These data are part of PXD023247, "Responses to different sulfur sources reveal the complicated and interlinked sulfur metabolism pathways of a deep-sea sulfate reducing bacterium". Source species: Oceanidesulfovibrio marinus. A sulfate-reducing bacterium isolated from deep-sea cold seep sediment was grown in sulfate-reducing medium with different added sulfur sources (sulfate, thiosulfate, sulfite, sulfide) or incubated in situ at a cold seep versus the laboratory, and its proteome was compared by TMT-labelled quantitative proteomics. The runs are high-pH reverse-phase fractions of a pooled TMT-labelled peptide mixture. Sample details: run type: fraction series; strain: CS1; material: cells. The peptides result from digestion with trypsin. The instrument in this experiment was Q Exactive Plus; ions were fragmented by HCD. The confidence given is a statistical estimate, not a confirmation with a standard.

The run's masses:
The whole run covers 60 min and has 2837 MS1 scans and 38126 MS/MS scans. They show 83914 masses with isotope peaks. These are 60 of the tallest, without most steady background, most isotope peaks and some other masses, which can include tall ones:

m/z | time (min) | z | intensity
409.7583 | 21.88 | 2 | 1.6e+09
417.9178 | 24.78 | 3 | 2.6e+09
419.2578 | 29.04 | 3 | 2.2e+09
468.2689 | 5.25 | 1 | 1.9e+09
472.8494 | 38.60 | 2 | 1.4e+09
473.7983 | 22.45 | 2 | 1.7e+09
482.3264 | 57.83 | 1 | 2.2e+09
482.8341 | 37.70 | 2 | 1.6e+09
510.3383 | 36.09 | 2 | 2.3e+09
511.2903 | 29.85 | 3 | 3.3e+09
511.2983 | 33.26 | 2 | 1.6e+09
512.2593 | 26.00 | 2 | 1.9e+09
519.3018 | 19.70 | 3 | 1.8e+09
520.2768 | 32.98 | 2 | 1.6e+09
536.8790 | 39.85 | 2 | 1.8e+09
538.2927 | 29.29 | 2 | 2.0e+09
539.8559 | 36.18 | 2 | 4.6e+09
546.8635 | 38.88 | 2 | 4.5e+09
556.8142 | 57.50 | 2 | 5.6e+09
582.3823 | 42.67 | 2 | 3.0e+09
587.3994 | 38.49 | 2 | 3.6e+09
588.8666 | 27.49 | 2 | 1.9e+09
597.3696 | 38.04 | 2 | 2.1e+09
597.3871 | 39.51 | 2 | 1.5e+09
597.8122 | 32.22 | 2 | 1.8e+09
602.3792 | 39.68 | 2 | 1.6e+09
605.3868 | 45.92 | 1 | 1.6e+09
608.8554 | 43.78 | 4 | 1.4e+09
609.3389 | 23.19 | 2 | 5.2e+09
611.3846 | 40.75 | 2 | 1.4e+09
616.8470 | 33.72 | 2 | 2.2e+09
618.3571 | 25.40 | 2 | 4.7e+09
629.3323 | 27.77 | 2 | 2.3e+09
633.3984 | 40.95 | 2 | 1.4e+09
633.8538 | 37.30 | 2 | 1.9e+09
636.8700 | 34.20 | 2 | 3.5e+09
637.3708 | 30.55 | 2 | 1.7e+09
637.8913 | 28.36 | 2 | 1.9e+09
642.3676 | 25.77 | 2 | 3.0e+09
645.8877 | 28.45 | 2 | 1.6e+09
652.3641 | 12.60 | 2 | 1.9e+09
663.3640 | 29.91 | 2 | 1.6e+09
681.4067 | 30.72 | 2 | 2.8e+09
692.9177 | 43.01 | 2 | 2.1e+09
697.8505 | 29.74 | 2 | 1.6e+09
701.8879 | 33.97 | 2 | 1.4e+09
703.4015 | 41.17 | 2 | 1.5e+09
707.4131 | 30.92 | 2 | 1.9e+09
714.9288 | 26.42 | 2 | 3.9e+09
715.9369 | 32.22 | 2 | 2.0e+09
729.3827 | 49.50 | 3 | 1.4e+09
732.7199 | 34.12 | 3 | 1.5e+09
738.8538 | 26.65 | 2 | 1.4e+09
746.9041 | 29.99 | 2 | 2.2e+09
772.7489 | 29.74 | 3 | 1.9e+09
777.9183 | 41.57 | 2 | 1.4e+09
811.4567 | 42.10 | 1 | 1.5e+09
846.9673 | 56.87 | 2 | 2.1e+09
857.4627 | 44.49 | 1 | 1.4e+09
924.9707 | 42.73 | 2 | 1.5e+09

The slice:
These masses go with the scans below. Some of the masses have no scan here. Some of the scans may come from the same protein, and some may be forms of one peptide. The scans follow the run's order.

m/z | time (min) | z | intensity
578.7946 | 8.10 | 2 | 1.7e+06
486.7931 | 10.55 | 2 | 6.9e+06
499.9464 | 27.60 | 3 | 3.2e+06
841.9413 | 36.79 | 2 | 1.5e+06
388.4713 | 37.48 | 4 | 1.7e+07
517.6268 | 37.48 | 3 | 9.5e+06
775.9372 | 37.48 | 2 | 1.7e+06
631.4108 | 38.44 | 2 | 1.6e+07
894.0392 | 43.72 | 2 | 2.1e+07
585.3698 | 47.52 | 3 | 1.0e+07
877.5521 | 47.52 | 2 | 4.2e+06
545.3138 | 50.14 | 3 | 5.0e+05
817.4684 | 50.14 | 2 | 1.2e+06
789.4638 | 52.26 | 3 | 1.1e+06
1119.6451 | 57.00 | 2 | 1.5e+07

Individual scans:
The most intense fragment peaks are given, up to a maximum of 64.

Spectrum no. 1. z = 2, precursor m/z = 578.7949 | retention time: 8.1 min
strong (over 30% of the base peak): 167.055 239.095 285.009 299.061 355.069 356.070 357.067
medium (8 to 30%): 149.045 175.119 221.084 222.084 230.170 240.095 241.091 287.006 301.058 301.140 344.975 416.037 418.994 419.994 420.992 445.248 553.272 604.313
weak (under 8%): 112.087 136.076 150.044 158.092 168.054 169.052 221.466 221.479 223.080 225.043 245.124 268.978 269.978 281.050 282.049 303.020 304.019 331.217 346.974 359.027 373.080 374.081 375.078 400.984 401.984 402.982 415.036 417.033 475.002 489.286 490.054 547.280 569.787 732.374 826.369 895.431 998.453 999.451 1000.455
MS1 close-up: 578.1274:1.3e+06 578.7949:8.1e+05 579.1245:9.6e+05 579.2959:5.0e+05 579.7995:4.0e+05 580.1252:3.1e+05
Fragment ions: 553.272 y4, 604.313 b4, 175.119 y1, 230.170 cleaved tag, 732.374 b5, 136.076 immonium Y, 569.787 parent-H2O 2+, 245.124 y2-NH3, 331.217 b1, 895.431 b6, 158.092 y1-NH3, 826.369 y7, 489.286 b3, 112.087 immonium R-NH3
First choice: [+229.1629]-TSADQYSR (very likely, 90%)
From: DNA gyrase subunit A (gyrA, A0ABX6NHL1)

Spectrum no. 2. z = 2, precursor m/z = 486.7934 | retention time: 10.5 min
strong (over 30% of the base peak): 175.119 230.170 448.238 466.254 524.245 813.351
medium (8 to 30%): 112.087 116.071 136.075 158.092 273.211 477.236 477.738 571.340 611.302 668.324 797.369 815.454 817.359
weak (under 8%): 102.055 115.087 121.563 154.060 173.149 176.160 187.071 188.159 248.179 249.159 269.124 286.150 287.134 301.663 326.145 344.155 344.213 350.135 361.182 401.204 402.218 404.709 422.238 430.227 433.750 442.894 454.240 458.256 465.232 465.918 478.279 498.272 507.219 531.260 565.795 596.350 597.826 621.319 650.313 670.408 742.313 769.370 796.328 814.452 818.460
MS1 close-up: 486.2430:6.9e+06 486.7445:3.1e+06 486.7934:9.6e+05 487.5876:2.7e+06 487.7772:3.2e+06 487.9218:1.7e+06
Fragment ions: 175.119 y1, 230.170 cleaved tag, 158.092 y1-NH3, 571.340 b4, 112.087 immonium R-NH3, 670.408 b5, 286.150 y2-NH3, 458.256 b3, 478.279 parent-NH3 2+, 344.213 b1
First choice: [+229.1629]-NGGIVQR (likely, 65%) or anything else (long shot, 35%)
From: TlpA family protein disulfide reductase (E8L03_06325, A0ABX6NFK9), if the peptide is right

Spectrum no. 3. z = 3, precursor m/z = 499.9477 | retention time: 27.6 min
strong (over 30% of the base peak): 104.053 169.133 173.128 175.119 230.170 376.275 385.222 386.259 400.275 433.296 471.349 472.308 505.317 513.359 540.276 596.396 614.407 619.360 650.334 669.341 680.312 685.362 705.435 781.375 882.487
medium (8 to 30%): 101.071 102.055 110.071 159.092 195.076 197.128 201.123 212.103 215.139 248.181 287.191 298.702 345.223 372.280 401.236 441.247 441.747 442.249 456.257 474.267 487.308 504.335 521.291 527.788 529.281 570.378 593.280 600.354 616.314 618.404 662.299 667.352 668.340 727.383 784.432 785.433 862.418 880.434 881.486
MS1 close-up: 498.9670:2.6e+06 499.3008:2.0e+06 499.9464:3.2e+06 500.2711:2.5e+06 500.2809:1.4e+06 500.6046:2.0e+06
Fragment ions: 505.317 y2, 376.275 y1, 230.170 cleaved tag, 680.312 b4, 104.053 immonium M, 705.435 y4, 593.280 b3, 618.404 y3, 862.418 b6-H2O, 662.299 b4-H2O, 487.308 y2-H2O, 880.434 b6, 102.055 immonium E, 616.314 b4-CH4SO, 529.281 b3-CH4SO
First choice: [+229.1629]-M[+15.9949]TDSISIEK[+229.1629] (near certain, 99%)
From: DNA gyrase subunit A (gyrA, A0ABX6NHL1)

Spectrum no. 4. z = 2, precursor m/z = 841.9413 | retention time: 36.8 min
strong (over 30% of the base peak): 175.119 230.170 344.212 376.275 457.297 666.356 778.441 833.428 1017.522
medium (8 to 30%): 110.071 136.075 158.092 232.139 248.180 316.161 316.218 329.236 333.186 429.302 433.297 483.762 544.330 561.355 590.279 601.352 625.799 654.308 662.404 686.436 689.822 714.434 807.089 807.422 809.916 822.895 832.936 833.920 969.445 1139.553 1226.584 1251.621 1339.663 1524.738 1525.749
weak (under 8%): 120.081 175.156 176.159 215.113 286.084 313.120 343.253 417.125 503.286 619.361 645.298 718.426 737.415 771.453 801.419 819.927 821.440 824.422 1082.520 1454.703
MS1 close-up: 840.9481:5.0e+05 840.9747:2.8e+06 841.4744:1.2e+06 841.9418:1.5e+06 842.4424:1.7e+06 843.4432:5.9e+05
Fragment ions: 230.170 cleaved tag, 666.356 y6, 344.212 b1, 1017.522 b8, 457.297 b2, 175.119 y1, 833.428 parent-NH3 2+, 429.302 a2, 1226.584 y12, 544.330 b3, 714.434 b5, 136.075 immonium Y, 969.445 y9, 832.936 parent-H2O 2+, 1139.553 y11, 601.352 b4, 1251.621 b10, 316.161 y3-NH3, 1339.663 y13, 333.186 y3, 158.092 y1-NH3, 316.218 a1, 686.436 a5, 232.139 y2, 771.453 b6, 1082.520 y10, 215.113 y2-NH3
First choice: [+229.1629]-NISGIGMDYAVTGR (near certain, 99%)
From: Uncharacterized protein (DQK91_20490, A0A6P1ZC97)

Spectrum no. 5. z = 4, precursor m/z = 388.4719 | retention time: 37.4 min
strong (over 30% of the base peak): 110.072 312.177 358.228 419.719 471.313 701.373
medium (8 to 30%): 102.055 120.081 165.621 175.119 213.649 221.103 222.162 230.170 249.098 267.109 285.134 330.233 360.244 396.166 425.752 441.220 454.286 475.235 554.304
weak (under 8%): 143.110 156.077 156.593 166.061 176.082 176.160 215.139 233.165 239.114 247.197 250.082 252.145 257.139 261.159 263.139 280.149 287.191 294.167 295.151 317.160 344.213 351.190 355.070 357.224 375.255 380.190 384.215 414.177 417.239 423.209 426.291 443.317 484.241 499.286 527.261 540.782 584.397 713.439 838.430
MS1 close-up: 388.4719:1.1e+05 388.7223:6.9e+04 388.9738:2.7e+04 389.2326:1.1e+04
Fragment ions: 358.228 b1, 110.072 immonium H, 471.313 b2, 312.177 y2, 701.373 y5, 419.719 y6 2+, 249.098 EH-H2O internal, 175.119 y1, 554.304 y4, 230.170 cleaved tag, 267.109 EH internal, 441.220 y3, 330.233 a1, 475.235 y7-H2O 2+, 120.081 immonium F, 425.752 b5 2+, 102.055 immonium E, 285.134 HF internal, 454.286 b2-NH3, 396.166 EHF-H2O internal, 257.139 HF-CO internal, 443.317 a2, 540.782 y8 2+, 484.241 y7 2+, 280.149 y6 3+, 380.190 LEH internal, 414.177 EHF internal, 156.593 y2 2+, 713.439 b4, 584.397 b3, 527.261 LEHF internal, 838.430 y6, 423.209 y3-H2O, 417.239 b5-NH3 2+, 233.165 FL-CO internal, 261.159 FL internal, 295.151 y2-NH3, 239.114 EH-CO internal, 351.190 y5 2+, 294.167 y2-H2O, 499.286 b6 2+, 384.215 parent-NH3 4+
First choice: [+229.1629]-QILEHFLEHR (near certain, 99%)
From: DNA gyrase subunit A (gyrA, A0ABX6NHL1)

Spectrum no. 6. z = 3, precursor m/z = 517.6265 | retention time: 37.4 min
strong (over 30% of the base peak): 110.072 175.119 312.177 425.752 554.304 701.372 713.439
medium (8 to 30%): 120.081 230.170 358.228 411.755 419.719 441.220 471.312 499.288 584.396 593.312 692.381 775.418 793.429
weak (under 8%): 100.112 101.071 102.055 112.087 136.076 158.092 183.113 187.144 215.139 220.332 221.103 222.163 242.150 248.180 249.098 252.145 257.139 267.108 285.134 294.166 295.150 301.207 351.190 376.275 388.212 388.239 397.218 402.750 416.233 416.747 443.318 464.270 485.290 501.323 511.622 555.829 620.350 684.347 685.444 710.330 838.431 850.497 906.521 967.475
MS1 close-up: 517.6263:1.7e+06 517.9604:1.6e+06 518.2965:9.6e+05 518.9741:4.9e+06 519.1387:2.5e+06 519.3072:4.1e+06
Same neutral mass as scan 5, in a different charge state and at about the same time. Recurring here: scan 5's y1, y2, y3, y4, y5, y5 2+, y6 and y6 2+.
Fragment ions: 110.072 immonium H, 713.439 b4, 425.752 b5 2+, 175.119 y1, 701.372 y5, 312.177 y2, 554.304 y4, 471.312 b2, 584.396 b3, 358.228 b1, 120.081 immonium F, 419.719 y6 2+, 441.220 y3, 230.170 cleaved tag, 499.288 b6 2+, 102.055 immonium E, 838.431 y6, 267.108 EH internal, 620.350 b8 2+, 511.622 parent-H2O 3+, 685.444 a4, 101.071 immonium Q, 850.497 b5, 249.098 EH-H2O internal, 285.134 HF internal, 257.139 HF-CO internal, 555.829 b7 2+, 295.150 y2-NH3, 967.475 y7, 158.092 y1-NH3, 351.190 y5 2+, 443.318 a2, 294.166 y2-H2O, 416.747 b5-H2O 2+, 684.347 y5-NH3, 112.087 immonium R-NH3
First choice: [+229.1629]-QILEHFLEHR (near certain, 99%)
From: DNA gyrase subunit A (gyrA, A0ABX6NHL1)

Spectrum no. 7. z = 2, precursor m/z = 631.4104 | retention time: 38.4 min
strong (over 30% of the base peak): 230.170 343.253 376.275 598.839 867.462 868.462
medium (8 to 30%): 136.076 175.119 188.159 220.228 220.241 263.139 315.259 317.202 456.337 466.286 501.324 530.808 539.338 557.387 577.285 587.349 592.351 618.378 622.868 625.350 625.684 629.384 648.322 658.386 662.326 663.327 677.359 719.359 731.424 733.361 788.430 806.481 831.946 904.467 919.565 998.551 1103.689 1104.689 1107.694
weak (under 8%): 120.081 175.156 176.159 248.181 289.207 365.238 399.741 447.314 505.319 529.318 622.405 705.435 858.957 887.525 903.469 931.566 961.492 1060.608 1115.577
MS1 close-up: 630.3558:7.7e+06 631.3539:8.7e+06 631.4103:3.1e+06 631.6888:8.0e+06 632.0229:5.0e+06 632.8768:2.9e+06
Fragment ions: 230.170 cleaved tag, 376.275 y1, 343.253 b1, 315.259 a1, 919.565 y6, 806.481 y5, 592.351 y3, 456.337 b2, 557.387 b3, 705.435 y4, 622.405 parent-H2O 2+, 505.319 y2
First choice: [+229.1629]-ILTISEK[+229.1629] (near certain, 99%)
From: DNA gyrase subunit A (gyrA, A0ABX6NHL1)

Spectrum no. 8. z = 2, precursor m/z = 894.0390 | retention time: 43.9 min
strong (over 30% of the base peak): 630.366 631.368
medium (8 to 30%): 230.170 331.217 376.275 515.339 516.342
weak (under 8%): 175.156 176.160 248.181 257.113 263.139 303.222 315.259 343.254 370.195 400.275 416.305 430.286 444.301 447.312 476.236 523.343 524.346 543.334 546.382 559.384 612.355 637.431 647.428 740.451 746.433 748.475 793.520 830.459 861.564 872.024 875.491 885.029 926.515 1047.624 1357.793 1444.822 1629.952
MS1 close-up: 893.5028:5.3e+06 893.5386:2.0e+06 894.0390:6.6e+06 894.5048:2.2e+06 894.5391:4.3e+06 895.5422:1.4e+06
Fragment ions: 230.170 cleaved tag, 376.275 y1, 430.286 b2, 343.254 b1, 447.312 y2, 926.515 b7, 1357.793 y11, 861.564 y6, 748.475 y5, 315.259 a1, 1444.822 y12, 546.382 y3, 1047.624 y8, 885.029 parent-H2O 2+, 647.428 y4, 740.451 b5
First choice: [+229.1629]-LSPNVADITTVAK[+229.1629] (near certain, 99%)
From: Dihydroorotate dehydrogenase (pyrD, A0ABX6NJV3)

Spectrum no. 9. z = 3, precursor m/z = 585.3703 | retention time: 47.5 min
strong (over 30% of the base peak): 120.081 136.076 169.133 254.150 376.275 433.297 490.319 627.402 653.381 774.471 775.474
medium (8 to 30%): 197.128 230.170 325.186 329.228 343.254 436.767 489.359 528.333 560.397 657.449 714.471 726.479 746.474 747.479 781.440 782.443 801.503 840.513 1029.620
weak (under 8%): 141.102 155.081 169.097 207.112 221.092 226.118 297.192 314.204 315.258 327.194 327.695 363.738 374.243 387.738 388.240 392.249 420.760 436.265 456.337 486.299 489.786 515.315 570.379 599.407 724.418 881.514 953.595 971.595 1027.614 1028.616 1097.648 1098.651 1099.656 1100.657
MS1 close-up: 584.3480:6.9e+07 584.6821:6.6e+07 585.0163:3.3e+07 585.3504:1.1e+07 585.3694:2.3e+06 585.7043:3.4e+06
Fragment ions: 627.402 b4, 376.275 y1, 840.513 b7, 329.228 y4 2+, 230.170 cleaved tag, 657.449 y4, 489.359 y2, 714.471 y5, 343.254 b1, 801.503 y6, 528.333 b3, 560.397 y3, 392.249 y6-H2O 2+, 226.118 GPA internal, 953.595 b8, 315.258 a1, 1097.648 b10, 599.407 a4
First choice: [+229.1629]-LANVVGGLSGPAIK[+229.1629] (near certain, 99%)
From: Dihydroorotate dehydrogenase (pyrD, A0ABX6NJV3)

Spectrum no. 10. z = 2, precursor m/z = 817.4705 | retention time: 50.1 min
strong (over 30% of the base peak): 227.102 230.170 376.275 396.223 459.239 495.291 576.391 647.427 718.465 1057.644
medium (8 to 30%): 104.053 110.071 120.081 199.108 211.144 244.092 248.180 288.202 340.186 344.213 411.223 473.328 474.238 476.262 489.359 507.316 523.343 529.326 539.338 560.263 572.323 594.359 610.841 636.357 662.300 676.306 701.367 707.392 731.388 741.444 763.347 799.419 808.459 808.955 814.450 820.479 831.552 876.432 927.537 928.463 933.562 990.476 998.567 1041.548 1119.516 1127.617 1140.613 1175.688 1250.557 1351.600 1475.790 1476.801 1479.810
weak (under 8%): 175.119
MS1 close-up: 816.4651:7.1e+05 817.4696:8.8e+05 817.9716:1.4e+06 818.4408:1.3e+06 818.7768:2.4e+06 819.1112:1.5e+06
Fragment ions: 376.275 y1, 230.170 cleaved tag, 459.239 b2, 701.367 b4, 507.316 y2, 808.955 parent-NH3 2+, 707.392 y4, 814.450 b5, 820.479 y5, 927.537 b6, 344.213 b1, 572.323 b3, 1175.688 y8, 933.562 y6, 636.357 y3, 1127.617 b8, 998.567 b7, 808.459 parent-H2O 2+, 104.053 immonium M
First choice: [+229.1629]-NDLEILAEMK[+229.1629] (near certain, 99%)
From: DUF4124 domain-containing protein (DQK91_16080, A0A6P1ZFE1)

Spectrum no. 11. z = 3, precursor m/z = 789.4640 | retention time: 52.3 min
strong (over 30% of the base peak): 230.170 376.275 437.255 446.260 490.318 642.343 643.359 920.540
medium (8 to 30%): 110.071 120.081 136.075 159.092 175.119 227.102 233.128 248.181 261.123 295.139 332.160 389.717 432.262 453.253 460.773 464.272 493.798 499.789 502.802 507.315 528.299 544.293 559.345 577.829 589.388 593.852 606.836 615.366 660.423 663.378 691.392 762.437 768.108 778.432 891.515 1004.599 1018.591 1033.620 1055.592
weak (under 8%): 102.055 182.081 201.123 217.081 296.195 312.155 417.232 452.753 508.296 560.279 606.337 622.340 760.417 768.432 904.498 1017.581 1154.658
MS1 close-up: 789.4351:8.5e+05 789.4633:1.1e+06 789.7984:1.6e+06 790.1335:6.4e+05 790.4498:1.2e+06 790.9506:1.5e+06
Fragment ions: 920.540 y6, 437.255 b6-H2O 2+, 446.260 b6 2+, 376.275 y1, 490.318 y2, 230.170 cleaved tag, 502.802 b7 2+, 460.773 y6 2+, 891.515 b6, 120.081 immonium F, 589.388 y3, 1004.599 b7, 136.075 immonium Y, 660.423 y4, 778.432 b5, 332.160 PYA internal, 233.128 PY-CO internal, 1033.620 y7, 261.123 PY internal, 593.852 b9-H2O 2+, 389.717 b5 2+, 691.392 b4, 559.345 b8 2+, 493.798 b7-H2O 2+, 201.123 SI internal, 760.417 b5-H2O, 217.081 ES internal, 102.055 immonium E
First choice: K[+229.1629]GFESIIISEIPYAVNK[+229.1629] (likely, 80%) or [+229.1629]-KGFESIIISEIPYAVNK[+229.1629] (long shot, 20%)
From: DNA gyrase subunit A (gyrA, A0ABX6NHL1)

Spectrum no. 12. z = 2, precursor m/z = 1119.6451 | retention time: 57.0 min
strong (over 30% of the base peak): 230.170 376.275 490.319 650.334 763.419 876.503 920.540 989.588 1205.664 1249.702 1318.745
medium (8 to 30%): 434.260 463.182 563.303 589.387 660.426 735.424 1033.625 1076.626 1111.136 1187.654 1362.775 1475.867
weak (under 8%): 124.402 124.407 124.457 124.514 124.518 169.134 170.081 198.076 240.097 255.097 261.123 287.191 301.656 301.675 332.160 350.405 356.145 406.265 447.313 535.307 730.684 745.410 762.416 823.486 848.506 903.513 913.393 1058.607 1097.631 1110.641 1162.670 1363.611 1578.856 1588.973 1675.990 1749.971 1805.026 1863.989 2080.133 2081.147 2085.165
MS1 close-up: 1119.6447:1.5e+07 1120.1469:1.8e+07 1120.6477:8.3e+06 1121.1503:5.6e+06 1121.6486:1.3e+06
Fragment ions: 920.540 y6, 876.503 b6, 230.170 cleaved tag, 763.419 b5, 376.275 y1, 490.319 y2, 989.588 b7, 1318.745 b10, 1205.664 b9, 1249.702 y9, 650.334 b4, 563.303 b3, 589.387 y3, 1033.625 y7, 1362.775 y10, 1475.867 y11, 735.424 a5, 660.426 y4, 1187.654 b9-H2O, 1111.136 parent-NH3 2+, 434.260 b2, 1076.626 b8, 1110.641 parent-H2O 2+, 287.191 b1, 745.410 b5-H2O, 1162.670 y8, 535.307 a3, 261.123 PY internal, 332.160 PYA internal, 1675.990 y13, 1058.607 b8-H2O, 406.265 a2, 1805.026 y14, 823.486 y5, 1578.856 b12, 903.513 y6-NH3, 848.506 a6
First choice: [+229.1629]-GFESIIISEIPYAVNK[+229.1629] (near certain, 99%)
From: DNA gyrase subunit A (gyrA, A0ABX6NHL1)

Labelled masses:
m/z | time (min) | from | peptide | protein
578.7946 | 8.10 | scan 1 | [+229.1629]-TSADQYSR | gyrA
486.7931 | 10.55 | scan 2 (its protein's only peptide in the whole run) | [+229.1629]-NGGIVQR (uncertain) | TlpA family protein disulfide reductase (A0ABX6NFK9), if the peptide is right (rests on one peptide)
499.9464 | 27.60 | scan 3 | [+229.1629]-M[+15.9949]TDSISIEK[+229.1629] | gyrA
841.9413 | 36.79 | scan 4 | [+229.1629]-NISGIGMDYAVTGR | Uncharacterized protein (A0A6P1ZC97)
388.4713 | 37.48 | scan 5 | [+229.1629]-QILEHFLEHR | gyrA
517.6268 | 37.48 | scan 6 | [+229.1629]-QILEHFLEHR | gyrA
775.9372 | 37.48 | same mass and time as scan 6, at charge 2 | [+229.1629]-QILEHFLEHR | gyrA
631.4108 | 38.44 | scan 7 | [+229.1629]-ILTISEK[+229.1629] | gyrA
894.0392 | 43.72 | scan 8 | [+229.1629]-LSPNVADITTVAK[+229.1629] | pyrD
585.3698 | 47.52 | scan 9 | [+229.1629]-LANVVGGLSGPAIK[+229.1629] | pyrD
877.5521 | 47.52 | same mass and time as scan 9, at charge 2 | [+229.1629]-LANVVGGLSGPAIK[+229.1629] | pyrD
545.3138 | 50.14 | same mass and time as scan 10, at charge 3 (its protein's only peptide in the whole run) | [+229.1629]-NDLEILAEMK[+229.1629] | DUF4124 domain-containing protein (A0A6P1ZFE1) (rests on one peptide)
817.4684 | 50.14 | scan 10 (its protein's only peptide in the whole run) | [+229.1629]-NDLEILAEMK[+229.1629] | DUF4124 domain-containing protein (A0A6P1ZFE1) (rests on one peptide)
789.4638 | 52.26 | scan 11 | K[+229.1629]GFESIIISEIPYAVNK[+229.1629] (site uncertain) | gyrA
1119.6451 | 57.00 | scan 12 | [+229.1629]-GFESIIISEIPYAVNK[+229.1629] | gyrA

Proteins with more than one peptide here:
- Scans 1, 3, 5, 6, 7, 11 and 12: 6 peptides of DNA gyrase subunit A (gyrA, A0ABX6NHL1). These scans cover residues 1-9, 247-263, 342-351, 618-625 and 706-712 of its 806 residues.
- Scans 8 and 9: 2 peptides of Dihydroorotate dehydrogenase (pyrD, A0ABX6NJV3). These scans cover residues 174-186 and 216-229 of its 311 residues.